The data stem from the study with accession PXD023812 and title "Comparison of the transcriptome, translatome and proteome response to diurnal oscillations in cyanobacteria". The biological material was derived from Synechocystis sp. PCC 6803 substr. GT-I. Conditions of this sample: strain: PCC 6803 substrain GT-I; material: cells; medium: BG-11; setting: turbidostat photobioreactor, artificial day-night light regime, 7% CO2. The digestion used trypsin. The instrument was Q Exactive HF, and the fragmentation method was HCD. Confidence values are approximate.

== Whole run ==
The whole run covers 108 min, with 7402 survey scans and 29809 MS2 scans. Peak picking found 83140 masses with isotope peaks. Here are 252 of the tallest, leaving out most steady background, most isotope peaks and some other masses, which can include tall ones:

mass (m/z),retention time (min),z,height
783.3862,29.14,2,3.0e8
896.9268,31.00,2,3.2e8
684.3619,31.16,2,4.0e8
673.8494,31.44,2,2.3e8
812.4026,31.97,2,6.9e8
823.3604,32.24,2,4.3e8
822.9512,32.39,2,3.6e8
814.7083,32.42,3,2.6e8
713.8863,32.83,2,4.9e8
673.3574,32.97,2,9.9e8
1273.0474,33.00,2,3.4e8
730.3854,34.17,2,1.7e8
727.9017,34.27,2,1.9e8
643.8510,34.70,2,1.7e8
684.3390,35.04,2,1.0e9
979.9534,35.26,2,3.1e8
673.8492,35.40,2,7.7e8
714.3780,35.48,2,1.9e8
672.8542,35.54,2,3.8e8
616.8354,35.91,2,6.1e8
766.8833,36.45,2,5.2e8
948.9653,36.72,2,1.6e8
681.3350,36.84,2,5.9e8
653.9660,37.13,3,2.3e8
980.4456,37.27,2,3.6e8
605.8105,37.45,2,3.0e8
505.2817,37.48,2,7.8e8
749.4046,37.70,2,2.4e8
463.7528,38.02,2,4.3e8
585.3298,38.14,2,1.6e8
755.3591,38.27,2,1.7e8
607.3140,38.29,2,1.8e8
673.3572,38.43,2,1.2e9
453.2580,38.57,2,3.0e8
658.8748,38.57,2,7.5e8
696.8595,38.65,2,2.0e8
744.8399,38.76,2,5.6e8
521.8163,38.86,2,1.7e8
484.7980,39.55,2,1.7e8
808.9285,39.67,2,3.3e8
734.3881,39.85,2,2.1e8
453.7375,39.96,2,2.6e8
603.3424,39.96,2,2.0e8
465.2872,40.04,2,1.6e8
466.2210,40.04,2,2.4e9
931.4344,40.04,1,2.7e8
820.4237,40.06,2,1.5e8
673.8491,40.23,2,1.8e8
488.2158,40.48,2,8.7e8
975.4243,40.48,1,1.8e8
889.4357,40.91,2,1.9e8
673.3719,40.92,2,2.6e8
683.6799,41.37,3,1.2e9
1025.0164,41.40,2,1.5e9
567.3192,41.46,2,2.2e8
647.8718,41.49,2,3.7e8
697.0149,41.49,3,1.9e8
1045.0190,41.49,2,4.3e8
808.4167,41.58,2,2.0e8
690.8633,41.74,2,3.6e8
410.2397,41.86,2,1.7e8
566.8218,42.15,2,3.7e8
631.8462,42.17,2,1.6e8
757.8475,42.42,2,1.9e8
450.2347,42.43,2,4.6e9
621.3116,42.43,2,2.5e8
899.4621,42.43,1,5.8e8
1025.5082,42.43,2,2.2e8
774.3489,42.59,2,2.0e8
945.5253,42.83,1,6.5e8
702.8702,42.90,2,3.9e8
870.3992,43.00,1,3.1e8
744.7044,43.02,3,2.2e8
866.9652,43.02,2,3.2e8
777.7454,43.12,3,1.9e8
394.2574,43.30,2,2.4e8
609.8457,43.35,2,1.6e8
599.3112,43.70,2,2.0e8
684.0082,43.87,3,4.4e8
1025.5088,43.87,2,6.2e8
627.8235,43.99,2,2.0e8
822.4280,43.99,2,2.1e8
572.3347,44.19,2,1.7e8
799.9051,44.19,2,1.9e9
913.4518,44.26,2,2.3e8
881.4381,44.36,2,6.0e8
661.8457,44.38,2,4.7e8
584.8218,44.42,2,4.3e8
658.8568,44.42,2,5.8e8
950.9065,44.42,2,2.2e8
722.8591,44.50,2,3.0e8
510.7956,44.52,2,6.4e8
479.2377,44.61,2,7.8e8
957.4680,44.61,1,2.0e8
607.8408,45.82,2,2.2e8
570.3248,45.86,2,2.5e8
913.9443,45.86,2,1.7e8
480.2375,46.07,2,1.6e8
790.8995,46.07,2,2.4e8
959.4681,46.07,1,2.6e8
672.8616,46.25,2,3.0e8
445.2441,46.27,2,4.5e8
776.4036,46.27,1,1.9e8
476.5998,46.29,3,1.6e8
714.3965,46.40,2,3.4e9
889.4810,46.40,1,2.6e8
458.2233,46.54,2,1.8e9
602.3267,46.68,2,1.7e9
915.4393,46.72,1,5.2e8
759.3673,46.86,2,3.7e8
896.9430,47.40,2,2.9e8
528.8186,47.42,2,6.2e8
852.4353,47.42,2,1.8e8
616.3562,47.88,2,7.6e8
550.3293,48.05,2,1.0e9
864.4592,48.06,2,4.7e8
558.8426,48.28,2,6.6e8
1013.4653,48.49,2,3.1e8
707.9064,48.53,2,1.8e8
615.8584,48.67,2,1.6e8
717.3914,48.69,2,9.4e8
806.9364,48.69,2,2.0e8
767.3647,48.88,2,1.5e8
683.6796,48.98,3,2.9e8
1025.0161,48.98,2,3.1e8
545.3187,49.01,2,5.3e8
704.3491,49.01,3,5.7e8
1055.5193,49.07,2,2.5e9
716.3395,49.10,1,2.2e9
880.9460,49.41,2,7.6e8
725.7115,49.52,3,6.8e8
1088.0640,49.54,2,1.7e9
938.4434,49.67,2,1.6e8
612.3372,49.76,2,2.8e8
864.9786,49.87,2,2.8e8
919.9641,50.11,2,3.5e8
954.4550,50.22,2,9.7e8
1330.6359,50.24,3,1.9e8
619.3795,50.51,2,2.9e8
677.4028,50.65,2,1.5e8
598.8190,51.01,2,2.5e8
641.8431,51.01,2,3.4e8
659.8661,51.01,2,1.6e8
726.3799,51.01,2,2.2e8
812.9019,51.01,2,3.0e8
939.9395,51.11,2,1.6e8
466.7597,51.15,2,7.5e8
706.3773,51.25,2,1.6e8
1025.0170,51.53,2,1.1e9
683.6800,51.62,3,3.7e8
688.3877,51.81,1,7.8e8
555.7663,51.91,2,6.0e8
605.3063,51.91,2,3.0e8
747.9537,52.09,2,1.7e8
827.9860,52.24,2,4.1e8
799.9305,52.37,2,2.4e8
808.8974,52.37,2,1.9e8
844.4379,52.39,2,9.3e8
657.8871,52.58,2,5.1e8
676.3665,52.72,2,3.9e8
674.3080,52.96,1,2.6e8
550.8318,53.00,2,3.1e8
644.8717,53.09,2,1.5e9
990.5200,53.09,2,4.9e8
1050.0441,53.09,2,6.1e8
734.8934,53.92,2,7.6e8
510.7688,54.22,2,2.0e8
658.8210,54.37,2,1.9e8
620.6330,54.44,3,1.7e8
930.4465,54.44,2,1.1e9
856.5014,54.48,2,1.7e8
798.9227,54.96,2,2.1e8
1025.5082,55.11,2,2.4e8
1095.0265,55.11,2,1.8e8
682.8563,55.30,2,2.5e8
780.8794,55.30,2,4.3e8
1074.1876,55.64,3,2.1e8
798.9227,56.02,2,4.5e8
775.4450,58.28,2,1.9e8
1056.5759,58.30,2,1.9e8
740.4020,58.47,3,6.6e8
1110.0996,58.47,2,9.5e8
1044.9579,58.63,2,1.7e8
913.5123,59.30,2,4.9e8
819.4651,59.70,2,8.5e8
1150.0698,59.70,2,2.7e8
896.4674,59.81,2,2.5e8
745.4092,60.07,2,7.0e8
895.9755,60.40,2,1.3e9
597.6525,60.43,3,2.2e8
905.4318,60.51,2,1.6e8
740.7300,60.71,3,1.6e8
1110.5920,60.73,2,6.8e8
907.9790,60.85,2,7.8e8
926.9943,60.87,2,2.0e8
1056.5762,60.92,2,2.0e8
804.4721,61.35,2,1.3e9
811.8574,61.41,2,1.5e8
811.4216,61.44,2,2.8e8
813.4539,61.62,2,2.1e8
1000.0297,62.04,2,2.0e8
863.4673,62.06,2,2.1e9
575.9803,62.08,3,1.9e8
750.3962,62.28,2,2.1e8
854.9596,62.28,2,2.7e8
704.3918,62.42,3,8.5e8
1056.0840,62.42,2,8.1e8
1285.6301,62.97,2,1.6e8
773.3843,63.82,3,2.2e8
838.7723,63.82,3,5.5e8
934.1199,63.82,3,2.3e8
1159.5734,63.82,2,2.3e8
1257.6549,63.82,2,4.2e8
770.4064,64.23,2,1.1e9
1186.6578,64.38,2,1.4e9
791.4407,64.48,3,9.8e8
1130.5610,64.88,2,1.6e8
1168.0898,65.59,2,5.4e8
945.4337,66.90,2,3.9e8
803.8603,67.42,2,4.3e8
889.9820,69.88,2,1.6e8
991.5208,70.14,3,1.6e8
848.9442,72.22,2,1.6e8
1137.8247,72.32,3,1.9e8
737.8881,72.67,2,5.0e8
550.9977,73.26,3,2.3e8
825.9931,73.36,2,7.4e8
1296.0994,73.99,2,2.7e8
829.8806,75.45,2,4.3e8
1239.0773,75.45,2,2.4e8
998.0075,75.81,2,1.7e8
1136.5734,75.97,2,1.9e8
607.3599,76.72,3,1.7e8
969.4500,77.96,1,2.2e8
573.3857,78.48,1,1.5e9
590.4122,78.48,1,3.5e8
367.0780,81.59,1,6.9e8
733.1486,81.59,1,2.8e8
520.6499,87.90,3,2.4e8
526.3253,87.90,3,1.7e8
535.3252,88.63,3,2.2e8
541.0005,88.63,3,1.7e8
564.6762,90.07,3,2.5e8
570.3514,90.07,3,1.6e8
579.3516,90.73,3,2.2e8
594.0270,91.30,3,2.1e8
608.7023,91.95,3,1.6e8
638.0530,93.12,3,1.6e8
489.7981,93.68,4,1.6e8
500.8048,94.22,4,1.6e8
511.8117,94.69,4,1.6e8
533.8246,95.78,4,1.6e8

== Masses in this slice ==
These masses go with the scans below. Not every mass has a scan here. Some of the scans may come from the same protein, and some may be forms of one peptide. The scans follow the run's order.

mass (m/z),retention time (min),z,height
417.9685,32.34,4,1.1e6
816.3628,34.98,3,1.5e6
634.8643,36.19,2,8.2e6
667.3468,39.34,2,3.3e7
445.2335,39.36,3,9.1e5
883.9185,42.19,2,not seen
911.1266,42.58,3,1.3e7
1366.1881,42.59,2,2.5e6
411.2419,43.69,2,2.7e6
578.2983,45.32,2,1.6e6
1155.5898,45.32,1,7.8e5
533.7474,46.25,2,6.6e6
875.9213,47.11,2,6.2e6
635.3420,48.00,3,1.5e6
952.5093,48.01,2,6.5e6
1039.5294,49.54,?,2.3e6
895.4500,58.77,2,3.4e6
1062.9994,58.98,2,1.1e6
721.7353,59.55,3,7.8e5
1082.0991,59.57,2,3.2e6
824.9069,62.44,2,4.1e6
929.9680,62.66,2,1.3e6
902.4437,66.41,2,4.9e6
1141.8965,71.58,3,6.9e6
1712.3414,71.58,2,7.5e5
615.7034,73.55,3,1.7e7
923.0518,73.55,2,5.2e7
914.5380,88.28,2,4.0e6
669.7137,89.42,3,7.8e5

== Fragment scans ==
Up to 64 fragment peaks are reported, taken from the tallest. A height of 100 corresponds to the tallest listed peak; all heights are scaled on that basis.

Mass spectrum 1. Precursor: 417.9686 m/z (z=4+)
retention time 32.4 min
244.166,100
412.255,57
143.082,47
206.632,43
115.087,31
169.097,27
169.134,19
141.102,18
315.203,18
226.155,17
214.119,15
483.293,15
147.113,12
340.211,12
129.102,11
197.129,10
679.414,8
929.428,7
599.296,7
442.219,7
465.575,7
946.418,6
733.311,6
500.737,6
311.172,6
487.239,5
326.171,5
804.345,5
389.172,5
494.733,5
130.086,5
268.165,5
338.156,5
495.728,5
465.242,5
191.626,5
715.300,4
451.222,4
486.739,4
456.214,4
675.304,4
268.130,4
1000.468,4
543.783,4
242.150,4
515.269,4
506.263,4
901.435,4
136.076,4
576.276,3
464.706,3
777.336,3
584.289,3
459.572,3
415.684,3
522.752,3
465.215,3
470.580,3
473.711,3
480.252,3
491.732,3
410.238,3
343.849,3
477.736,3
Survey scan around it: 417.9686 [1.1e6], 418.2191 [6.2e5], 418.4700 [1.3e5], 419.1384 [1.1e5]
Best candidate: unidentified

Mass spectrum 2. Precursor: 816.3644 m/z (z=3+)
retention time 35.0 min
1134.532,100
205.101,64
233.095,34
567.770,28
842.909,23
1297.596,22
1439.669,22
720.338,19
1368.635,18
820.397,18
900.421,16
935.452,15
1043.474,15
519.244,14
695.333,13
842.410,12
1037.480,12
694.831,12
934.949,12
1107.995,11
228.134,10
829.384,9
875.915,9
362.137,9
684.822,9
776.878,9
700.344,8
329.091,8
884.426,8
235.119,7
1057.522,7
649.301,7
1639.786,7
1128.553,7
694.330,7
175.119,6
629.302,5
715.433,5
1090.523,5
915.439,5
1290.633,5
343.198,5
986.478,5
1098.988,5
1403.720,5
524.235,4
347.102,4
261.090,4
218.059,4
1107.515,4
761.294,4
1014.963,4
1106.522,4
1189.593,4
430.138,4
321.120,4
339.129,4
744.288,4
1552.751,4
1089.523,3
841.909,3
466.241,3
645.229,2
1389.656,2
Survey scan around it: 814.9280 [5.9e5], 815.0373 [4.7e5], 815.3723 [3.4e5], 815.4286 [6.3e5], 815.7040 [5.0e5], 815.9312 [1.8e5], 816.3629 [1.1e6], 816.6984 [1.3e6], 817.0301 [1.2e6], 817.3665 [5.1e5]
Best candidate: TMEGC(cam)TQSLAAYPHAEAYYQR
Estimated confidence: 0.99
Not ruled out: none
Matched peaks:
| m/z | ion |
|---|---|
| 175.119 | y1 |
| 466.241 | y3 |
| 629.302 | y4 |
| 700.344 | y5 |
| 829.384 | y6 |
| 900.421 | y7 |
| 1037.480 | y8 |
| 519.244 | y8(2+) |
| 1134.532 | y9 |
| 567.770 | y9(2+) |
| 1297.596 | y10 |
| 649.301 | y10(2+) |
| 1368.635 | y11 |
| 684.822 | y11(2+) |
| 1439.669 | y12 |
| 720.338 | y12(2+) |
| 1552.751 | y13 |
| 776.878 | y13(2+) |
| 1639.786 | y14 |
| 820.397 | y14(2+) |
| 884.426 | y15(2+) |
| 934.949 | y16(2+) |
| 1014.963 | y17(2+) |
| 1043.474 | y18(2+) |
| 1107.995 | y19(2+) |
| 233.095 | b2 |
| 362.137 | b3 |
| 875.915 | y15-NH3(2+) |
| 1098.988 | y19-H2O(2+) |
| 205.101 | a2 |
| 218.059 | int. GC(cam) |
| 235.119 | int. PH |
| 261.090 | int. ME |
| 329.091 | int. EGC(cam)-H2O |
| 343.198 | int. SLAA |
| 347.102 | int. EGC(cam) |
| 935.452 | y16(2+)+i |

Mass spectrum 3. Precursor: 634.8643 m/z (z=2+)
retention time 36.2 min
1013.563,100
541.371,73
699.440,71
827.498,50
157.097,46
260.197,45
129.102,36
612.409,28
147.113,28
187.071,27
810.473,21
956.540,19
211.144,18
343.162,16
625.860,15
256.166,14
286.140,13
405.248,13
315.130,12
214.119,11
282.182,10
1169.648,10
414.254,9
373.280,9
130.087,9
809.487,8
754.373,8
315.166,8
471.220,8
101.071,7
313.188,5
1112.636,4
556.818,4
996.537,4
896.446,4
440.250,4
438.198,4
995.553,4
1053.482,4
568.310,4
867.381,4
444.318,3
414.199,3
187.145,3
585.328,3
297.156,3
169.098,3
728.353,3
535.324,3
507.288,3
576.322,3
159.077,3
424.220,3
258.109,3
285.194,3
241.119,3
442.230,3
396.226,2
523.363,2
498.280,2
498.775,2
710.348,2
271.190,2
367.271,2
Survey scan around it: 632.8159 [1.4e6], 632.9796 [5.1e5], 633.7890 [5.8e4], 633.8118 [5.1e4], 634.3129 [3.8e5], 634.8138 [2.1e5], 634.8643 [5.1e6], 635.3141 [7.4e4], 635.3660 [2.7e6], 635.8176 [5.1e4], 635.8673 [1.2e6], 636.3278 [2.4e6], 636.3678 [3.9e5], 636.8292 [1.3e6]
Best candidate: VGVGEQSAPAILK
Estimated confidence: 0.99
Not ruled out: none
Matched peaks:
| m/z | ion |
|---|---|
| 147.113 | y1 |
| 260.197 | y2 |
| 373.280 | y3 |
| 444.318 | y4 |
| 541.371 | y5 |
| 612.409 | y6 |
| 699.440 | y7 |
| 827.498 | y8 |
| 414.254 | y8(2+) |
| 956.540 | y9 |
| 1013.563 | y10 |
| 507.288 | y10(2+) |
| 1112.636 | y11 |
| 556.818 | y11(2+) |
| 1169.648 | y12 |
| 585.328 | y12(2+) |
| 157.097 | b2 |
| 256.166 | b3 |
| 313.188 | b4 |
| 442.230 | b5 |
| 728.353 | b8 |
| 896.446 | b10 |
| 130.087 | y1-NH3 |
| 809.487 | y8-H2O |
| 810.473 | y8-NH3 |
| 405.248 | y8-H2O(2+) |
| 995.553 | y10-H2O |
| 996.537 | y10-NH3 |
| 498.280 | y10-H2O(2+) |
| 498.775 | y10-NH3(2+) |
| 576.322 | y12-H2O(2+) |
| 424.220 | b5-H2O |
| 710.348 | b8-H2O |
| 129.102 | a2 |
| 285.194 | a4 |
| 625.860 | precursor-H2O(2+) |
| 159.077 | int. SA |
| 169.098 | int. AP |
| 187.071 | int. GE |
| 214.119 | int. GVG |
| 258.109 | int. EQ |
| 282.182 | int. PAI |
| 286.140 | int. VGE |
| 315.130 | int. GEQ |
| 343.162 | int. GVGE |
| 414.199 | int. VGEQ |
| 101.071 | Q immonium |

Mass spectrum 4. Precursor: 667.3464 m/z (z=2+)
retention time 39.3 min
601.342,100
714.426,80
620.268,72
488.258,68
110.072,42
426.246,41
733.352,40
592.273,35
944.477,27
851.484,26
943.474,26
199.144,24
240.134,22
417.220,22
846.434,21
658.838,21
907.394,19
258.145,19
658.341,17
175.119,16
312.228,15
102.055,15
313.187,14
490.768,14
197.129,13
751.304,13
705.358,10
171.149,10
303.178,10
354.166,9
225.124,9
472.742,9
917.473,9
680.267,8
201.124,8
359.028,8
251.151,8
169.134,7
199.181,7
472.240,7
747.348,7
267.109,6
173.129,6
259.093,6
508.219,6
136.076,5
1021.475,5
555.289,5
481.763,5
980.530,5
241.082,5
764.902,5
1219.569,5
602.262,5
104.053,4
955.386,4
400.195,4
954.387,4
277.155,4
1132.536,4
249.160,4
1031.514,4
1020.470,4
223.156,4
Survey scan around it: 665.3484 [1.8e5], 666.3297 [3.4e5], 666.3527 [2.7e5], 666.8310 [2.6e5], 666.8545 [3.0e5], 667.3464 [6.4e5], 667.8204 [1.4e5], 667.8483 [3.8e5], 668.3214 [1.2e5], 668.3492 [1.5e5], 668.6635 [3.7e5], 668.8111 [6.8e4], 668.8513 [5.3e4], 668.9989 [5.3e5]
Best candidate: (pyro)-QLEEHLLANQR
Estimated confidence: 0.99
Not ruled out: none
Matched peaks:
| m/z | ion |
|---|---|
| 175.119 | y1 |
| 303.178 | y2 |
| 417.220 | y3 |
| 488.258 | y4 |
| 601.342 | y5 |
| 714.426 | y6 |
| 851.484 | y7 |
| 426.246 | y7(2+) |
| 980.530 | y8 |
| 490.768 | y8(2+) |
| 555.289 | y9(2+) |
| 225.124 | b2 |
| 354.166 | b3 |
| 620.268 | b5 |
| 733.352 | b6 |
| 846.434 | b7 |
| 917.473 | b8 |
| 1031.514 | b9 |
| 400.195 | y3-NH3 |
| 481.763 | y8-H2O(2+) |
| 602.262 | b5-H2O |
| 197.129 | a2 |
| 592.273 | a5 |
| 705.358 | a6 |
| 658.341 | precursor-H2O(2+) |
| 658.838 | precursor-NH3(2+) |
| 223.156 | int. HL-CO |
| 241.082 | int. EE-H2O |
| 251.151 | int. HL |
| 259.093 | int. EE |
| 267.109 | int. EH |
| 102.055 | E immonium |
| 110.072 | H immonium |

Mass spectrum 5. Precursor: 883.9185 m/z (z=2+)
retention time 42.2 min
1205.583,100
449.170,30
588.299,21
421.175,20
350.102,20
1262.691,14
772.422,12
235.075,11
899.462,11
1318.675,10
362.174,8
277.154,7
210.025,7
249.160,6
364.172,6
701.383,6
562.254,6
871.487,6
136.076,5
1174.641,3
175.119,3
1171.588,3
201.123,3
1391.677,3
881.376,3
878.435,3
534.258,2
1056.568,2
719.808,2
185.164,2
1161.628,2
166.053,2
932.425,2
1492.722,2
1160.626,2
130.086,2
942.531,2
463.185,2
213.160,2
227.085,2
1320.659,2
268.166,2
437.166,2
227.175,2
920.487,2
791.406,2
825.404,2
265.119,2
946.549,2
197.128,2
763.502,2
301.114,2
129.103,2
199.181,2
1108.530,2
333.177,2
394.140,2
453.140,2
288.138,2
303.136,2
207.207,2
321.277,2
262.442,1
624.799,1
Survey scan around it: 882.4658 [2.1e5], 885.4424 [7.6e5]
Best candidate: SM(ox)DVIPETSGMETVVR
Estimated confidence: 0.99
Not ruled out: none
Matched peaks:
| m/z | ion |
|---|---|
| 175.119 | y1 |
| 791.406 | y7 |
| 878.435 | y8 |
| 1108.530 | y10 |
| 1205.583 | y11 |
| 1318.675 | y12 |
| 235.075 | b2 |
| 350.102 | b3 |
| 449.170 | b4 |
| 562.254 | b5 |
| 825.404 | b8-CH4SO |
| 421.175 | a4 |
| 534.258 | a5 |
| 185.164 | int. VI-CO |
| 201.123 | int. TV |
| 213.160 | int. VI |

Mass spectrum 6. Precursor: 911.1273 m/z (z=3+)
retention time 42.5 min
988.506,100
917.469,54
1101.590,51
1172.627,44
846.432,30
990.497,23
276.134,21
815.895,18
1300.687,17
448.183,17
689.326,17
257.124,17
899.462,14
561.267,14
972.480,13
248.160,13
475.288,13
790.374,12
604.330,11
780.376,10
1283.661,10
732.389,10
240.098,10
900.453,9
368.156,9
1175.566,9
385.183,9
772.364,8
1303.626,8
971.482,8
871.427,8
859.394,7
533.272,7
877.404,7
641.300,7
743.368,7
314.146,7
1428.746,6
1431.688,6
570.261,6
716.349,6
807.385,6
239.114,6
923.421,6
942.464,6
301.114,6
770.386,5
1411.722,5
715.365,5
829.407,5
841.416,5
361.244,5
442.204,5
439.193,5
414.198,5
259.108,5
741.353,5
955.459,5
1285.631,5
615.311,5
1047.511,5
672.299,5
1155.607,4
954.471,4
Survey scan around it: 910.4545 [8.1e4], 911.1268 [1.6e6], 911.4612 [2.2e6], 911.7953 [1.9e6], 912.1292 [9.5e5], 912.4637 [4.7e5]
Best candidate: FQGDIQTSLGQQQQAIAANQENLTK
Estimated confidence: 0.99
Not ruled out: none
Matched peaks:
| m/z | ion |
|---|---|
| 248.160 | y2 |
| 361.244 | y3 |
| 475.288 | y4 |
| 604.330 | y5 |
| 732.389 | y6 |
| 846.432 | y7 |
| 917.469 | y8 |
| 988.506 | y9 |
| 1101.590 | y10 |
| 1172.627 | y11 |
| 1300.687 | y12 |
| 1428.746 | y13 |
| 276.134 | b2 |
| 448.183 | b4 |
| 561.267 | b5 |
| 689.326 | b6 |
| 790.374 | b7 |
| 877.404 | b8 |
| 990.497 | b9 |
| 1047.511 | b10 |
| 1175.566 | b11 |
| 1303.626 | b12 |
| 1431.688 | b13 |
| 715.365 | y6-NH3 |
| 829.407 | y7-NH3 |
| 899.462 | y8-H2O |
| 971.482 | y9-NH3 |
| 1155.607 | y11-NH3 |
| 1283.661 | y12-NH3 |
| 1411.722 | y13-NH3 |
| 770.386 | y14-NH3(2+) |
| 259.108 | b2-NH3 |
| 672.299 | b6-NH3 |
| 772.364 | b7-H2O |
| 859.394 | b8-H2O |
| 972.480 | b9-H2O |
| 533.272 | a5 |
| 257.124 | int. QQ |
| 301.114 | int. QGD |
| 314.146 | int. GQQ |
| 385.183 | int. QQQ |
| 414.198 | int. QGDI |
| 442.204 | int. GQQQ |

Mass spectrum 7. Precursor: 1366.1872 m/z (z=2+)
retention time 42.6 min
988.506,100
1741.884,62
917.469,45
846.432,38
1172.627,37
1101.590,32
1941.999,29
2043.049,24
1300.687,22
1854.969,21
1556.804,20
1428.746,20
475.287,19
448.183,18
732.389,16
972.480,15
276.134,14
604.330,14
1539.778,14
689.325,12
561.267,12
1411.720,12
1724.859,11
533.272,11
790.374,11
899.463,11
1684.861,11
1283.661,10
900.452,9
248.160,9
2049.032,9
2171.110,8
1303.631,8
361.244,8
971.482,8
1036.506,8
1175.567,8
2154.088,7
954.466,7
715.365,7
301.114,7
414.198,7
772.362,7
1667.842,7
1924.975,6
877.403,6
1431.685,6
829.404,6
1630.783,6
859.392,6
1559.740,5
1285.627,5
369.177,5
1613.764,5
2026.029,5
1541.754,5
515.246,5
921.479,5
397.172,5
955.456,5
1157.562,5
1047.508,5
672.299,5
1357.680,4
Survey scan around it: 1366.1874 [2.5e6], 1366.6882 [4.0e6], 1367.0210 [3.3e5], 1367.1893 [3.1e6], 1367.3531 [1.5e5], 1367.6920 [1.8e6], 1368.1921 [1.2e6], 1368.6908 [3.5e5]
The same neutral mass as scan 6, in a different charge state and at about the same time. Recurring here: scan 6's y6, y7, y8, y9, y10, y11, y12 and y13.
Best candidate: FQGDIQTSLGQQQQAIAANQENLTK
Estimated confidence: 0.99
Not ruled out: none
Matched peaks:
| m/z | ion |
|---|---|
| 248.160 | y2 |
| 361.244 | y3 |
| 475.287 | y4 |
| 604.330 | y5 |
| 732.389 | y6 |
| 846.432 | y7 |
| 917.469 | y8 |
| 988.506 | y9 |
| 1101.590 | y10 |
| 1172.627 | y11 |
| 1300.687 | y12 |
| 1428.746 | y13 |
| 1556.804 | y14 |
| 1684.861 | y15 |
| 1741.884 | y16 |
| 1854.969 | y17 |
| 1941.999 | y18 |
| 2043.049 | y19 |
| 2171.110 | y20 |
| 276.134 | b2 |
| 448.183 | b4 |
| 561.267 | b5 |
| 689.325 | b6 |
| 790.374 | b7 |
| 877.403 | b8 |
| 1047.508 | b10 |
| 1175.567 | b11 |
| 1303.631 | b12 |
| 1431.685 | b13 |
| 1559.740 | b14 |
| 1630.783 | b15 |
| 715.365 | y6-NH3 |
| 829.404 | y7-NH3 |
| 899.463 | y8-H2O |
| 971.482 | y9-NH3 |
| 1283.661 | y12-NH3 |
| 1411.720 | y13-NH3 |
| 1539.778 | y14-NH3 |
| 1667.842 | y15-NH3 |
| 1724.859 | y16-NH3 |
| 1924.975 | y18-NH3 |
| 2026.029 | y19-NH3 |
| 2154.088 | y20-NH3 |
| 672.299 | b6-NH3 |
| 772.362 | b7-H2O |
| 859.392 | b8-H2O |
| 972.480 | b9-H2O |
| 1157.562 | b11-H2O |
| 1285.627 | b12-H2O |
| 1613.764 | b15-NH3 |
| 533.272 | a5 |
| 1357.680 | precursor-NH3(2+) |
| 301.114 | int. QGD |
| 414.198 | int. QGDI |

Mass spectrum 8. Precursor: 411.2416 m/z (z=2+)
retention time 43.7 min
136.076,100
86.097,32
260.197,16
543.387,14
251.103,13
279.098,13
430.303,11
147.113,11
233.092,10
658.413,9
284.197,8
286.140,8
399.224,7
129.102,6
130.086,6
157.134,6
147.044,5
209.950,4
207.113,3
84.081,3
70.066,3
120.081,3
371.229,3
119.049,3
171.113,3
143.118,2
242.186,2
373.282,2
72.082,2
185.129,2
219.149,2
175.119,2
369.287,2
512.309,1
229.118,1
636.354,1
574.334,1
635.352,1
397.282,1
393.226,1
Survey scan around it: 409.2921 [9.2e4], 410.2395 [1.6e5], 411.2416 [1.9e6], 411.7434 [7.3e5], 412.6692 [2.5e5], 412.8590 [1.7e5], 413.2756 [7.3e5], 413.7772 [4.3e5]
Best candidate: YDLGILK
Estimated confidence: 0.99
Not ruled out: none
Matched peaks:
| m/z | ion |
|---|---|
| 147.113 | y1 |
| 260.197 | y2 |
| 373.282 | y3 |
| 430.303 | y4 |
| 543.387 | y5 |
| 658.413 | y6 |
| 279.098 | b2 |
| 129.102 | y1-H2O |
| 130.086 | y1-NH3 |
| 242.186 | y2-H2O |
| 251.103 | a2 |
| 143.118 | int. LG-CO |
| 171.113 | int. LG |
| 229.118 | int. DL |
| 284.197 | int. LGI |
| 286.140 | int. DLG |
| 397.282 | int. LGIL |
| 399.224 | int. DLGI |
| 84.081 | K-NH3 immonium |
| 86.097 | L/I immonium |
| 136.076 | Y immonium |

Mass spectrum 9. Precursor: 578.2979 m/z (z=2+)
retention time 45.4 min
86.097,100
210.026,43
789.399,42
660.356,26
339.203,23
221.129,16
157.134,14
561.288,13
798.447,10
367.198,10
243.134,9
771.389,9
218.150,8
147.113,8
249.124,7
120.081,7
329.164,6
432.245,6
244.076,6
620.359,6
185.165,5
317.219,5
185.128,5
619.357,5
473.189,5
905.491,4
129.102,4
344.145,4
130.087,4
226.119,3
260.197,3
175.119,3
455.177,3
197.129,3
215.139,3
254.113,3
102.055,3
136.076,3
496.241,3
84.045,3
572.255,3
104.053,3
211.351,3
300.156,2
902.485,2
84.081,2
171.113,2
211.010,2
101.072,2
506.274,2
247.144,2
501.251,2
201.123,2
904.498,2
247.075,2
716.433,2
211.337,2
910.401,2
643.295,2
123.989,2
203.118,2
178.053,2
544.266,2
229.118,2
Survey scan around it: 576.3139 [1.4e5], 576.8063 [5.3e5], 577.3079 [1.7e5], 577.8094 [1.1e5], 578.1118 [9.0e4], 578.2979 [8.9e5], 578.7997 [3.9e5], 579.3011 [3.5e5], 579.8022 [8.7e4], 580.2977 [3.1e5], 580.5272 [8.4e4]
Best candidate: (pyro)-QAAIEVEDVAK
Estimated confidence: 0.99
Not ruled out: none
Matched peaks:
| m/z | ion |
|---|---|
| 147.113 | y1 |
| 218.150 | y2 |
| 317.219 | y3 |
| 432.245 | y4 |
| 561.288 | y5 |
| 660.356 | y6 |
| 789.399 | y7 |
| 902.485 | y8 |
| 254.113 | b3 |
| 367.198 | b4 |
| 496.241 | b5 |
| 129.102 | y1-H2O |
| 130.087 | y1-NH3 |
| 201.123 | y2-NH3 |
| 544.266 | y5-NH3 |
| 771.389 | y7-H2O |
| 84.045 | a1 |
| 226.119 | a3 |
| 339.203 | a4 |
| 157.134 | int. AI-CO |
| 171.113 | int. VA |
| 185.128 | int. AI |
| 215.139 | int. IE-CO |
| 229.118 | int. EV |
| 243.134 | int. IE |
| 344.145 | int. VED |
| 473.189 | int. EVED |
| 84.081 | K-NH3 immonium |
| 86.097 | L/I immonium |
| 101.072 | Q immonium |
| 102.055 | E immonium |

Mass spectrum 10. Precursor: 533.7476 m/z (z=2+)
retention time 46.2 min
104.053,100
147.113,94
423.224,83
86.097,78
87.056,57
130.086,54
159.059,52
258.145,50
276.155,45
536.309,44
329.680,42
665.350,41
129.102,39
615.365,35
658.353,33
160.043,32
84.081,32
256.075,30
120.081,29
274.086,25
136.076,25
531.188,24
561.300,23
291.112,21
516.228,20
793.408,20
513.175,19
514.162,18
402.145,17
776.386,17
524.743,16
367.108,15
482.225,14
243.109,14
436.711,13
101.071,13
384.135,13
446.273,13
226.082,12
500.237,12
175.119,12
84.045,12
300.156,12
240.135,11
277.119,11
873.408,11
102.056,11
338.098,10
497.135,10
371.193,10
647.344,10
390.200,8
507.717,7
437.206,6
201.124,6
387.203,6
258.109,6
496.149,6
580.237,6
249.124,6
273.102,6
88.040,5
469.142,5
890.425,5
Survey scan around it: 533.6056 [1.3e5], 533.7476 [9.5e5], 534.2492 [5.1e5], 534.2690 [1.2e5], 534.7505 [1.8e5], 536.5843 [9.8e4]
Best candidate: (fo)-MNQEIFEK
Estimated confidence: 0.85
Not ruled out: none
Matched peaks:
| m/z | ion |
|---|---|
| 147.113 | y1 |
| 276.155 | y2 |
| 423.224 | y3 |
| 536.309 | y4 |
| 665.350 | y5 |
| 793.408 | y6 |
| 160.043 | b1 |
| 274.086 | b2 |
| 402.145 | b3 |
| 531.188 | b4 |
| 129.102 | y1-H2O |
| 130.086 | y1-NH3 |
| 258.145 | y2-H2O |
| 647.344 | y5-H2O |
| 776.386 | y6-NH3 |
| 890.425 | y7-NH3 |
| 256.075 | b2-H2O |
| 384.135 | b3-H2O |
| 513.175 | b4-H2O |
| 514.162 | b4-NH3 |
| 524.743 | precursor-H2O(2+) |
| 243.109 | int. NQ |
| 249.124 | int. FE-CO |
| 258.109 | int. QE |
| 277.119 | int. FE |
| 371.193 | int. QEI |
| 390.200 | int. EIF |
| 84.045 | E-H2O immonium |
| 84.081 | K-NH3 immonium |
| 86.097 | L/I immonium |
| 87.056 | N immonium |
| 101.071 | Q immonium |
| 102.056 | E immonium |
| 104.053 | M immonium |
| 120.081 | F immonium |

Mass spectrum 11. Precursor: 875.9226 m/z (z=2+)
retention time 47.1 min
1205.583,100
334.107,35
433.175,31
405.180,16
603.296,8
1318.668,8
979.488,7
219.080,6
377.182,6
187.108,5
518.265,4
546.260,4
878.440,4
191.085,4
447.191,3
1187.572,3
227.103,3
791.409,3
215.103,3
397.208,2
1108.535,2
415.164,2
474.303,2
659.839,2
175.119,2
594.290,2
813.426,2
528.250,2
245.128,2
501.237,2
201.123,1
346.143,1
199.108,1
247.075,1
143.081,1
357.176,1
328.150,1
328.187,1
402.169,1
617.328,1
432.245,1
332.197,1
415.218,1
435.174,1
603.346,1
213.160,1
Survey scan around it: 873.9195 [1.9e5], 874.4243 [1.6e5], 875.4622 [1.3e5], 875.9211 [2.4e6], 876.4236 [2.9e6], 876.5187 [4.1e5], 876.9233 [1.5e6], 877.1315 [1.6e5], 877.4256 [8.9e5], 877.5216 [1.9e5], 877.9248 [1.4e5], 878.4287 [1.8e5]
Compared with scan 5, the neutral mass is about 15.99 Da lighter. Recurring here: that scan's y1, y7, y8, y10, y11 and y12. Shifted by that mass: that scan's b2 to 219.080, b3 to 334.107, b4 to 433.175, b5 to 546.260.
Best candidate: SMDVIPETSGMETVVR
Estimated confidence: 0.99
Not ruled out: none
Matched peaks:
| m/z | ion |
|---|---|
| 175.119 | y1 |
| 474.303 | y4 |
| 603.346 | y5 |
| 791.409 | y7 |
| 878.440 | y8 |
| 979.488 | y9 |
| 1108.535 | y10 |
| 1205.583 | y11 |
| 603.296 | y11(2+) |
| 1318.668 | y12 |
| 659.839 | y12(2+) |
| 219.080 | b2 |
| 334.107 | b3 |
| 433.175 | b4 |
| 546.260 | b5 |
| 1187.572 | y11-H2O |
| 594.290 | y11-H2O(2+) |
| 415.164 | b4-H2O |
| 528.250 | b5-H2O |
| 191.085 | a2 |
| 405.180 | a4 |
| 518.265 | a5 |
| 187.108 | int. DV-CO |
| 199.108 | int. PE-CO |
| 201.123 | int. TV |
| 213.160 | int. VI |
| 215.103 | int. DV |
| 227.103 | int. PE |
| 247.075 | int. MD |
| 328.150 | int. PET |
| 328.187 | int. DVI |
| 346.143 | int. MDV |

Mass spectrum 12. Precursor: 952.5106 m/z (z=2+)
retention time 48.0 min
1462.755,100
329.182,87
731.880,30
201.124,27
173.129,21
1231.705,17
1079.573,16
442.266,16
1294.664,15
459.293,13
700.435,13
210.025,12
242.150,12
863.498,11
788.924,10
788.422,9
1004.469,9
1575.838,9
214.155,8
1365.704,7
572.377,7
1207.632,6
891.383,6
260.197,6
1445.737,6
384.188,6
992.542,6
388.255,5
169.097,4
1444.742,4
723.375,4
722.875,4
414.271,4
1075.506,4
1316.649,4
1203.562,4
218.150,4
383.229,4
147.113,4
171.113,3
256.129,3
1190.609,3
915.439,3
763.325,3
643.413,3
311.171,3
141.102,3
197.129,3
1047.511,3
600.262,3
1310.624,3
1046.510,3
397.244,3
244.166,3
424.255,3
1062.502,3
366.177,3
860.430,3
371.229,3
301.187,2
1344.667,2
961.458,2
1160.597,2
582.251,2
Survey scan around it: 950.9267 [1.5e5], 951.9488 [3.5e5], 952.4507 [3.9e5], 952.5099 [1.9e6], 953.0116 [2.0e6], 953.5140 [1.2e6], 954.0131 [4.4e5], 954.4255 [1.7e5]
Best candidate: SLQLPASQSEYGAIAQLK
Estimated confidence: 0.99
Not ruled out: none
Matched peaks:
| m/z | ion |
|---|---|
| 147.113 | y1 |
| 260.197 | y2 |
| 388.255 | y3 |
| 459.293 | y4 |
| 572.377 | y5 |
| 643.413 | y6 |
| 700.435 | y7 |
| 863.498 | y8 |
| 992.542 | y9 |
| 1079.573 | y10 |
| 1207.632 | y11 |
| 1294.664 | y12 |
| 1365.704 | y13 |
| 1462.755 | y14 |
| 731.880 | y14(2+) |
| 1575.838 | y15 |
| 788.422 | y15(2+) |
| 201.124 | b2 |
| 329.182 | b3 |
| 442.266 | b4 |
| 1445.737 | b14 |
| 371.229 | y3-NH3 |
| 1190.609 | y11-NH3 |
| 1444.742 | y14-H2O |
| 722.875 | y14-H2O(2+) |
| 311.171 | b3-H2O |
| 424.255 | b4-H2O |
| 173.129 | a2 |
| 301.187 | a3 |
| 414.271 | a4 |
| 141.102 | int. PA-CO |
| 169.097 | int. PA |
| 214.155 | int. LQ-CO |
| 242.150 | int. LQ |
| 256.129 | int. PAS |
| 384.188 | int. PASQ |
| 600.262 | int. PASQSE |
| 723.375 | y14-H2O(2+)+i |
| 788.924 | y15(2+)+i |

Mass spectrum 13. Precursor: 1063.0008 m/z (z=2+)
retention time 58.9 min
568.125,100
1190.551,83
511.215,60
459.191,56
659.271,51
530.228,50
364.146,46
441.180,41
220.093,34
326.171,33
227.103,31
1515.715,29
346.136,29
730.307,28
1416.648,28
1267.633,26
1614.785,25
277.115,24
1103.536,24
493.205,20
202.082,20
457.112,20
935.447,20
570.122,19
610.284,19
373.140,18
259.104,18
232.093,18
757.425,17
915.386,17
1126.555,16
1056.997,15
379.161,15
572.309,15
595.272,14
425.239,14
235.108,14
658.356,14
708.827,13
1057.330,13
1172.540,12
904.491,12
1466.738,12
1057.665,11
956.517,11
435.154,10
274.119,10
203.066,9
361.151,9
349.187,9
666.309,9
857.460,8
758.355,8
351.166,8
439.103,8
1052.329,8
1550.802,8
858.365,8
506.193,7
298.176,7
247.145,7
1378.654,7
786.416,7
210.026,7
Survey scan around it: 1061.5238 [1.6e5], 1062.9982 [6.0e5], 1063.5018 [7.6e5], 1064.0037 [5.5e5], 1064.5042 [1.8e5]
Best candidate: (pyro)-QISM(ox)AEAQGKFPEVVFSGSN
Estimated confidence: 0.99
Not ruled out: none
Matched peaks:
| m/z | ion |
|---|---|
| 220.093 | y2 |
| 277.115 | y3 |
| 364.146 | y4 |
| 511.215 | y5 |
| 610.284 | y6 |
| 935.447 | y9 |
| 1267.633 | y12 |
| 1466.738 | y14 |
| 459.191 | b4 |
| 530.228 | b5 |
| 659.271 | b6 |
| 730.307 | b7 |
| 858.365 | b8 |
| 915.386 | b9 |
| 1190.551 | b11 |
| 1416.648 | b13 |
| 708.827 | b13(2+) |
| 1515.715 | b14 |
| 758.355 | b14(2+) |
| 1614.785 | b15 |
| 202.082 | y2-H2O |
| 203.066 | y2-NH3 |
| 259.104 | y3-H2O |
| 346.136 | y4-H2O |
| 493.205 | y5-H2O |
| 1378.654 | y13-NH3 |
| 441.180 | b4-H2O |
| 595.272 | b6-CH4SO |
| 666.309 | b7-CH4SO |
| 1126.555 | b11-CH4SO |
| 1172.540 | b11-H2O |
| 227.103 | int. PE |
| 232.093 | int. SGS |
| 235.108 | int. FS |
| 247.145 | int. VF |
| 326.171 | int. PEV |
| 379.161 | int. FSGS |
| 425.239 | int. PEVV |
| 435.154 | int. SM(ox)AE |
| 572.309 | int. PEVVF |

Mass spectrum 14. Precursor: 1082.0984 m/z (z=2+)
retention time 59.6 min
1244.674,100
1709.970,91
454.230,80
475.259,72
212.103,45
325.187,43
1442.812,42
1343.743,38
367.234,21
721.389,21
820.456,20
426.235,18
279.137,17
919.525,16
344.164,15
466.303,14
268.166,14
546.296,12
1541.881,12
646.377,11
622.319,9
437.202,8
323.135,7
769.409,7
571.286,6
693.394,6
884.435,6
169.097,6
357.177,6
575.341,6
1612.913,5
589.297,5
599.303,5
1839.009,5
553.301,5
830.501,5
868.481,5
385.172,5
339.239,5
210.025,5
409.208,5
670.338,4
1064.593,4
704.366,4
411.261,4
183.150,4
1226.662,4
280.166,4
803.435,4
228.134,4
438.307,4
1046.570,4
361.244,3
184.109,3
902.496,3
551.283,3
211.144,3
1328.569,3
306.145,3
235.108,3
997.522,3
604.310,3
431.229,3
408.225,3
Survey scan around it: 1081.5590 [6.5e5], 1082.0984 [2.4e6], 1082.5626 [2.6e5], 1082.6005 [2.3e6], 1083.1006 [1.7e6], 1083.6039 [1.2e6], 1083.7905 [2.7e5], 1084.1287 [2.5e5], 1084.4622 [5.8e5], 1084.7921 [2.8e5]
Best candidate: PNLEPAVVVPTSEAIAVDLTK
Estimated confidence: 0.99
Not ruled out: none
Matched peaks:
| m/z | ion |
|---|---|
| 361.244 | y3 |
| 575.341 | y5 |
| 646.377 | y6 |
| 830.501 | y8 |
| 1046.570 | y10 |
| 1244.674 | y12 |
| 1343.743 | y13 |
| 1442.812 | y14 |
| 1541.881 | y15 |
| 1612.913 | y16 |
| 1709.970 | y17 |
| 1839.009 | y18 |
| 212.103 | b2 |
| 325.187 | b3 |
| 454.230 | b4 |
| 551.283 | b5 |
| 622.319 | b6 |
| 721.389 | b7 |
| 820.456 | b8 |
| 919.525 | b9 |
| 1226.662 | y12-H2O |
| 437.202 | b4-NH3 |
| 604.310 | b6-H2O |
| 704.366 | b7-NH3 |
| 803.435 | b8-NH3 |
| 902.496 | b9-NH3 |
| 184.109 | a2 |
| 426.235 | a4 |
| 693.394 | a7 |
| 169.097 | int. PA |
| 228.134 | int. NL |
| 268.166 | int. PAV |
| 357.177 | int. NLE |
| 367.234 | int. PAVV |
| 466.303 | int. PAVVV |
| 599.303 | int. PTSEAI |

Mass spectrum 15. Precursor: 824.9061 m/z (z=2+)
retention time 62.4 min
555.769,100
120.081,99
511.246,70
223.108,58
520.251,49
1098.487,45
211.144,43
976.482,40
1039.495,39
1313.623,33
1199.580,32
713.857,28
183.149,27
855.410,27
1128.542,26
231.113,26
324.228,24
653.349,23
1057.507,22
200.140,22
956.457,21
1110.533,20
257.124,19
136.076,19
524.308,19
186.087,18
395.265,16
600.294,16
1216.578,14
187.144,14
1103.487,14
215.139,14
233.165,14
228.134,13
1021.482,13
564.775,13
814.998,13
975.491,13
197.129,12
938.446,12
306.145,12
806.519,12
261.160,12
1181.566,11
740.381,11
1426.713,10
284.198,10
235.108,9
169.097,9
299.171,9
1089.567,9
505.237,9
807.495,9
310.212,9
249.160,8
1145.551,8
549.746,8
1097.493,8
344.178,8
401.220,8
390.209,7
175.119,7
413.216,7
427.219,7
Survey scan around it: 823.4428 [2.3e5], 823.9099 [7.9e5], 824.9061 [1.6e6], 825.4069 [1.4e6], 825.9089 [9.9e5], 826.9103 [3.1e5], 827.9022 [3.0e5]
Best candidate: PLLAEESDTTAANLFG
Estimated confidence: 0.99
Not ruled out: none
Matched peaks:
| m/z | ion |
|---|---|
| 223.108 | y2 |
| 211.144 | b2 |
| 324.228 | b3 |
| 395.265 | b4 |
| 524.308 | b5 |
| 653.349 | b6 |
| 740.381 | b7 |
| 855.410 | b8 |
| 956.457 | b9 |
| 1057.507 | b10 |
| 1128.542 | b11 |
| 1199.580 | b12 |
| 1313.623 | b13 |
| 1426.713 | b14 |
| 938.446 | b9-H2O |
| 1039.495 | b10-H2O |
| 1110.533 | b11-H2O |
| 1181.566 | b12-H2O |
| 183.149 | a2 |
| 186.087 | int. AN |
| 200.140 | int. NL-CO |
| 228.134 | int. NL |
| 233.165 | int. LF-CO |
| 257.124 | int. AAN |
| 261.160 | int. LF |
| 299.171 | int. ANL |
| 120.081 | F immonium |

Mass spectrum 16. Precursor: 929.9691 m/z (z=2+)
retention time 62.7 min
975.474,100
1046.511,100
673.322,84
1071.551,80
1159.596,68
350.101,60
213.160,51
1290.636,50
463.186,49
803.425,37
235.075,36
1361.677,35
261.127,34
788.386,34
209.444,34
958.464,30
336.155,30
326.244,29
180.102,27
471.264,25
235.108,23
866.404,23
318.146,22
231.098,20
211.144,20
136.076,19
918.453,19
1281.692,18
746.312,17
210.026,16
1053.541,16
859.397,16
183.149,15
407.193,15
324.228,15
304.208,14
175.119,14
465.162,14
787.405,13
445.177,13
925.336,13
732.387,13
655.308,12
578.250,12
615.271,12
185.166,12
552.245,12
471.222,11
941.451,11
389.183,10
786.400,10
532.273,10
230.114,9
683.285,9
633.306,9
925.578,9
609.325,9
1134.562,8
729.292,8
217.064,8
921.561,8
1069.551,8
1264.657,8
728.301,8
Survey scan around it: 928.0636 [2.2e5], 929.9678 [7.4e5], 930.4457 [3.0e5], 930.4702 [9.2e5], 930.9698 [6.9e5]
Best candidate: VLIMGSGEGNLPIIM(ox)SDP
Estimated confidence: 0.90
Not ruled out: none
Matched peaks:
| m/z | ion |
|---|---|
| 231.098 | y2 |
| 465.162 | y4 |
| 578.250 | y5 |
| 788.386 | y7 |
| 213.160 | b2 |
| 326.244 | b3 |
| 787.405 | b8 |
| 958.464 | b10 |
| 1071.551 | b11 |
| 1281.692 | b13 |
| 673.322 | y6-H2O |
| 1053.541 | b11-H2O |
| 1264.657 | b13-NH3 |
| 185.166 | a2 |
| 324.228 | int. LPI |
| 350.101 | int. M(ox)SD |
| 389.183 | int. IMGS |
| 463.186 | int. IM(ox)SD |
| 471.264 | int. PIIM(ox) |

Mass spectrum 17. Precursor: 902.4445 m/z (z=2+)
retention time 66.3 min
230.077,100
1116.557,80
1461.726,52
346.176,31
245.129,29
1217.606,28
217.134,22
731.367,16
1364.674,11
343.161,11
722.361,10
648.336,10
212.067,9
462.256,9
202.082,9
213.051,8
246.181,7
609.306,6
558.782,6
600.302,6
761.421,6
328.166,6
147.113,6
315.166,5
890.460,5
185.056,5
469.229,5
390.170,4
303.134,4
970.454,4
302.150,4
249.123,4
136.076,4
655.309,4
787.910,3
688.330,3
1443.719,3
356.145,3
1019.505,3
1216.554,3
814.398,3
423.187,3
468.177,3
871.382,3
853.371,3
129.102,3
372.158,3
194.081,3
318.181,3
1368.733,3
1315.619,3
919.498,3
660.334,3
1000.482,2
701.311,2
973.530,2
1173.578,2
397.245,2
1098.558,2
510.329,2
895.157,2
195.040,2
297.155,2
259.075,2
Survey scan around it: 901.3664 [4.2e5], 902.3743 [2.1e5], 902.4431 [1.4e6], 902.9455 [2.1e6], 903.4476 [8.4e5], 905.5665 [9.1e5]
Best candidate: DNLPFTPEELWSEVK
Estimated confidence: 0.99
Not ruled out: none
Matched peaks:
| m/z | ion |
|---|---|
| 147.113 | y1 |
| 246.181 | y2 |
| 462.256 | y4 |
| 648.336 | y5 |
| 761.421 | y6 |
| 890.460 | y7 |
| 1019.505 | y8 |
| 1116.557 | y9 |
| 558.782 | y9(2+) |
| 1217.606 | y10 |
| 609.306 | y10(2+) |
| 1364.674 | y11 |
| 1461.726 | y12 |
| 731.367 | y12(2+) |
| 787.910 | y13(2+) |
| 230.077 | b2 |
| 343.161 | b3 |
| 688.330 | b6 |
| 129.102 | y1-H2O |
| 600.302 | y10-H2O(2+) |
| 1443.719 | y12-H2O |
| 722.361 | y12-H2O(2+) |
| 212.067 | b2-H2O |
| 213.051 | b2-NH3 |
| 423.187 | b4-NH3 |
| 202.082 | a2 |
| 315.166 | a3 |
| 660.334 | a6 |
| 217.134 | int. PF-CO |
| 245.129 | int. PF |
| 249.123 | int. FT |
| 328.166 | int. PFT-H2O |
| 346.176 | int. PFT |
| 356.145 | int. PEE |
| 469.229 | int. PEEL |
| 655.309 | int. PEELW |
| 701.311 | int. PFTPEE |

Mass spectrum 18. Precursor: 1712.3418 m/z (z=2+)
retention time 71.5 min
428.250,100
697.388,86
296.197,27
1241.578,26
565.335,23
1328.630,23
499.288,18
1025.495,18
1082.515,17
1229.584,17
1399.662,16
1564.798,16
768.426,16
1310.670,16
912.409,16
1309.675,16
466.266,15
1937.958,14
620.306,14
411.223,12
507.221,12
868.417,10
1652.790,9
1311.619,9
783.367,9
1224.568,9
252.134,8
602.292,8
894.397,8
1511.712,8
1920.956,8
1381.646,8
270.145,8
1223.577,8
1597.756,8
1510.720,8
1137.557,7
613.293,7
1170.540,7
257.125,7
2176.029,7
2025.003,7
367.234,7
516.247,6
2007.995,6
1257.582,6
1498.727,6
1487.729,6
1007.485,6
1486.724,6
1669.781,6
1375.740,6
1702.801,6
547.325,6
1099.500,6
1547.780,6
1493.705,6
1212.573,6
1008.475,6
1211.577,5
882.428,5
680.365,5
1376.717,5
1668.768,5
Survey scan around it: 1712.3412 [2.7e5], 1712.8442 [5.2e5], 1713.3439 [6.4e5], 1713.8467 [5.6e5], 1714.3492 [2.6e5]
Best candidate: SYQQLYELGFVASPFEGPTPTGTNAAPTAPVVN
Estimated confidence: 0.99
Not ruled out: none
Matched peaks:
| m/z | ion |
|---|---|
| 428.250 | y4 |
| 499.288 | y5 |
| 697.388 | y7 |
| 768.426 | y8 |
| 1309.675 | y14 |
| 1564.798 | y17 |
| 1937.958 | y20 |
| 2025.003 | y21 |
| 507.221 | b4 |
| 620.306 | b5 |
| 783.367 | b6 |
| 912.409 | b7 |
| 1025.495 | b8 |
| 1082.515 | b9 |
| 1229.584 | b10 |
| 1486.724 | b13 |
| 411.223 | y4-NH3 |
| 680.365 | y7-NH3 |
| 1547.780 | y17-NH3 |
| 602.292 | b5-H2O |
| 894.397 | b7-H2O |
| 1007.485 | b8-H2O |
| 1008.475 | b8-NH3 |
| 1211.577 | b10-H2O |
| 1311.619 | b11-NH3 |
| 252.134 | int. APT-H2O |
| 257.125 | int. QQ |
| 270.145 | int. APT |
| 296.197 | int. PVV |
| 367.234 | int. APVV |
| 466.266 | int. PTAPV |
| 565.335 | int. PTAPVV |
| 1212.573 | b10-H2O+i |
| 1310.670 | y14+i |
| 1487.729 | b13+i |

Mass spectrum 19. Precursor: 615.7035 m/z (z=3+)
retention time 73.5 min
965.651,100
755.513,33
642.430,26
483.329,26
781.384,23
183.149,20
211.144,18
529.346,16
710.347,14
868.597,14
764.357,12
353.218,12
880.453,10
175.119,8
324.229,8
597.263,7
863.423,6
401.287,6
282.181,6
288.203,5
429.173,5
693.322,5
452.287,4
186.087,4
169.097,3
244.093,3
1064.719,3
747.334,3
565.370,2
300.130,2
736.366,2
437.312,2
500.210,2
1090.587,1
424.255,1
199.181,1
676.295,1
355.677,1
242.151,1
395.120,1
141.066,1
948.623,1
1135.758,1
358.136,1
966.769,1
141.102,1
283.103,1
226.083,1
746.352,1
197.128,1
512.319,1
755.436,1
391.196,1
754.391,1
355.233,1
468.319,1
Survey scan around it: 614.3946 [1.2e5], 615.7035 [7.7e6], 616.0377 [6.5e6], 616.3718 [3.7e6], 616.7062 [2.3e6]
Best candidate: ANNEPALAVPLLLQIIR
Estimated confidence: 0.99
Not ruled out: none
Matched peaks:
| m/z | ion |
|---|---|
| 175.119 | y1 |
| 288.203 | y2 |
| 401.287 | y3 |
| 529.346 | y4 |
| 642.430 | y5 |
| 755.513 | y6 |
| 868.597 | y7 |
| 965.651 | y8 |
| 483.329 | y8(2+) |
| 1064.719 | y9 |
| 1135.758 | y10 |
| 186.087 | b2 |
| 300.130 | b3 |
| 429.173 | b4 |
| 597.263 | b6 |
| 710.347 | b7 |
| 781.384 | b8 |
| 880.453 | b9 |
| 1090.587 | b11 |
| 512.319 | y4-NH3 |
| 948.623 | y8-NH3 |
| 283.103 | b3-NH3 |
| 693.322 | b7-NH3 |
| 764.357 | b8-NH3 |
| 863.423 | b9-NH3 |
| 141.102 | int. PA-CO |
| 169.097 | int. PA |
| 183.149 | int. PL-CO |
| 197.128 | int. VP |
| 211.144 | int. PL |
| 226.083 | int. NE-H2O |
| 242.151 | int. LQ |
| 244.093 | int. NE |
| 282.181 | int. PAL |
| 324.229 | int. PLL |
| 353.218 | int. PALA |
| 355.233 | int. LLQ |
| 358.136 | int. NNE |
| 437.312 | int. PLLL |
| 452.287 | int. PALAV |
| 468.319 | int. LLLQ |
| 565.370 | int. PLLLQ |

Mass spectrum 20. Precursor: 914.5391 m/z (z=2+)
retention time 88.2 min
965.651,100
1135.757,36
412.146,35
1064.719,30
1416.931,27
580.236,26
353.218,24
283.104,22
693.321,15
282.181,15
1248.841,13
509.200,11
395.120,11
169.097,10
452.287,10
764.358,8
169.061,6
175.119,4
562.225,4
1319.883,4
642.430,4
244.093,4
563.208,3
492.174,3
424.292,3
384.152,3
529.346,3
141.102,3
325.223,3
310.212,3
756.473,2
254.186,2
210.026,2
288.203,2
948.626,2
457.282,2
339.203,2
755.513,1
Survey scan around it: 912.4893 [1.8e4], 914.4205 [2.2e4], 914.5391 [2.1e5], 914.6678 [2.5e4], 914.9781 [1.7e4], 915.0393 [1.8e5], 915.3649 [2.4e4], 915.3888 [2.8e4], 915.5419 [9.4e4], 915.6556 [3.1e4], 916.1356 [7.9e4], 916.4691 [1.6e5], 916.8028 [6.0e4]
Compared with scan 19, this peptide measures about 17.03 Da lighter. Recurring here: that scan's y1, y2, y4, y5, y6, y8, y9 and y10. Shifted by that mass: scan 19's b2 to 169.061, b3 to 283.104, b4 to 412.146, b6 to 580.236, b7 to 693.321.
Best candidate: AN(-nh3)NEPALAVPLLLQIIR
Estimated confidence: 0.65
Not ruled out: ANN(-nh3)EPALAVPLLLQIIR 0.10
The doubt is over which residue is modified.
Matched peaks (top candidate):
| m/z | ion |
|---|---|
| 175.119 | y1 |
| 288.203 | y2 |
| 529.346 | y4 |
| 642.430 | y5 |
| 755.513 | y6 |
| 965.651 | y8 |
| 1064.719 | y9 |
| 1135.757 | y10 |
| 1248.841 | y11 |
| 1319.883 | y12 |
| 1416.931 | y13 |
| 169.061 | b2 |
| 283.104 | b3 |
| 412.146 | b4 |
| 509.200 | b5 |
| 580.236 | b6 |
| 693.321 | b7 |
| 764.358 | b8 |
| 948.626 | y8-NH3 |
| 395.120 | b4-NH3 |
| 492.174 | b5-NH3 |
| 562.225 | b6-H2O |
| 563.208 | b6-NH3 |
| 384.152 | a4 |
| 141.102 | int. PA-CO |
| 169.097 | int. PA |
| 244.093 | int. NE |
| 282.181 | int. PAL |
| 310.212 | int. VPL |
| 353.218 | int. PALA |
| 452.287 | int. PALAV |

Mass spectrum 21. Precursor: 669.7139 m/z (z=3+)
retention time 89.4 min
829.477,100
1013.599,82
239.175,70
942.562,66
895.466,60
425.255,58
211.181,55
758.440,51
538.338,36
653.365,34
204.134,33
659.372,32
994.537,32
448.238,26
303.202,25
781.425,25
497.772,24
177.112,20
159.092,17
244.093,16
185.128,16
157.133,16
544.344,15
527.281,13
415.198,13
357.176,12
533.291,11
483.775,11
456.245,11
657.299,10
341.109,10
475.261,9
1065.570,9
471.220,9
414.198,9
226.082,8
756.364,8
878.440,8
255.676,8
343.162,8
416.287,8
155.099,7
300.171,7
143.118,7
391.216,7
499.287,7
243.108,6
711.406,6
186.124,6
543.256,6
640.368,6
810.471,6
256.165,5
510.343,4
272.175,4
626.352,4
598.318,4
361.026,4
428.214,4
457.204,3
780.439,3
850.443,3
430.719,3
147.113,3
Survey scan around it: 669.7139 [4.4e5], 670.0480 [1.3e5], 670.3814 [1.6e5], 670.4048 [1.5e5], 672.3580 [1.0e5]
Best candidate: (+26)-VLWLDQNVAIAVDQIVGK
Estimated confidence: 0.90
Not ruled out: none
Matched peaks:
| m/z | ion |
|---|---|
| 147.113 | y1 |
| 204.134 | y2 |
| 303.202 | y3 |
| 416.287 | y4 |
| 544.344 | y5 |
| 659.372 | y6 |
| 758.440 | y7 |
| 829.477 | y8 |
| 942.562 | y9 |
| 1013.599 | y10 |
| 239.175 | b2 |
| 425.255 | b3 |
| 538.338 | b4 |
| 653.365 | b5 |
| 781.425 | b6 |
| 895.466 | b7 |
| 994.537 | b8 |
| 1065.570 | b9 |
| 186.124 | y2-H2O |
| 878.440 | b7-NH3 |
| 211.181 | a2 |
| 510.343 | a4 |
| 157.133 | int. AI-CO |
| 185.128 | int. AI |
| 243.108 | int. QN |
| 244.093 | int. DQ |
| 256.165 | int. AIA |
| 272.175 | int. LW-CO |
| 300.171 | int. LW |
| 343.162 | int. VDQ |
| 357.176 | int. LDQ |
| 414.198 | int. AVDQ |
| 415.198 | int. WLD |
| 456.245 | int. VDQI |
| 457.204 | int. DQNV |
| 471.220 | int. LDQN |
| 543.256 | int. WLDQ |
| 159.092 | W immonium |

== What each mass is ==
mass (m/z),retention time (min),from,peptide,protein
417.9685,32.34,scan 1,no label,-
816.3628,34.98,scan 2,TMEGC(cam)TQSLAAYPHAEAYYQR,Slr0151 protein (P74450)
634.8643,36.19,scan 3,VGVGEQSAPAILK,gcvP
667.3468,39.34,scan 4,(pyro)-QLEEHLLANQR,Slr0151 protein (P74450)
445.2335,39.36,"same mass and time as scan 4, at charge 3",(pyro)-QLEEHLLANQR,Slr0151 protein (P74450)
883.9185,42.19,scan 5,SM(ox)DVIPETSGMETVVR,Sll0149 protein (P74452)
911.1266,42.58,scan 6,FQGDIQTSLGQQQQAIAANQENLTK,Slr0151 protein (P74450)
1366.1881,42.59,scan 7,FQGDIQTSLGQQQQAIAANQENLTK,Slr0151 protein (P74450)
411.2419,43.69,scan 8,YDLGILK,Sll0149 protein (P74452)
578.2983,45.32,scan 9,(pyro)-QAAIEVEDVAK,gcvP
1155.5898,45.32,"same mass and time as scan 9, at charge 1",(pyro)-QAAIEVEDVAK,gcvP
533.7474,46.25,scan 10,(fo)-MNQEIFEK,acpP
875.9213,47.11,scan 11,SMDVIPETSGMETVVR,Sll0149 protein (P74452)
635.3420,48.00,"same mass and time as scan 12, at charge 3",SLQLPASQSEYGAIAQLK,gcvP
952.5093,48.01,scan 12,SLQLPASQSEYGAIAQLK,gcvP
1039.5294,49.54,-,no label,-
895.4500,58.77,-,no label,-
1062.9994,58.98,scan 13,(pyro)-QISM(ox)AEAQGKFPEVVFSGSN,slr0923
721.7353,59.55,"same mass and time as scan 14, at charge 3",PNLEPAVVVPTSEAIAVDLTK,gcvP
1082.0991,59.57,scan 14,PNLEPAVVVPTSEAIAVDLTK,gcvP
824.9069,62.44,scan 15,PLLAEESDTTAANLFG,Slr0151 protein (P74450)
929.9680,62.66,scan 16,VLIMGSGEGNLPIIM(ox)SDP,Slr1768 protein (P73049)
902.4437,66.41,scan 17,DNLPFTPEELWSEVK,gcvP
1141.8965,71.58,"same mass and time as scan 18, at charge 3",SYQQLYELGFVASPFEGPTPTGTNAAPTAPVVN,Slr1160 protein (P74233)
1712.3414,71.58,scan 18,SYQQLYELGFVASPFEGPTPTGTNAAPTAPVVN,Slr1160 protein (P74233)
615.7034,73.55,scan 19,ANNEPALAVPLLLQIIR,Slr1160 protein (P74233)
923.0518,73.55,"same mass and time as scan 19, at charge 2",ANNEPALAVPLLLQIIR,Slr1160 protein (P74233)
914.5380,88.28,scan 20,AN(-nh3)NEPALAVPLLLQIIR (uncertain),"Slr1160 protein (P74233), if the peptide is right"
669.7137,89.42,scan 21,(+26)-VLWLDQNVAIAVDQIVGK,slr0923

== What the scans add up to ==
- Scans 2, 4, 6, 7 and 15: 4 peptides of Slr0151 protein (slr0151, P74450). These scans cover residues 70-80, 104-128, 171-191 and 305-320 of its 320 residues.
- Scans 3, 9, 12, 14 and 17: 5 peptides of Glycine dehydrogenase (decarboxylating) (gcvP, P74416). These scans cover residues 2-22, 74-91, 411-423, 464-478 and 846-856 of its 983 residues.
- Scans 5, 8 and 11: 2 peptides of Sll0149 protein (sll0149, P74452). These scans cover residues 97-112 and 491-497 of its 584 residues.
- Scans 13 and 21: 2 peptides of Probable small ribosomal subunit protein cS23 (slr0923, Q55385). These scans cover residues 18-35 and 93-112 of its 112 residues.
- Scans 18 and 19: 2 peptides of Slr1160 protein (slr1160, P74233). These scans cover residues 144-160 and 172-204 of its 204 residues. Scan 20 may belong here too.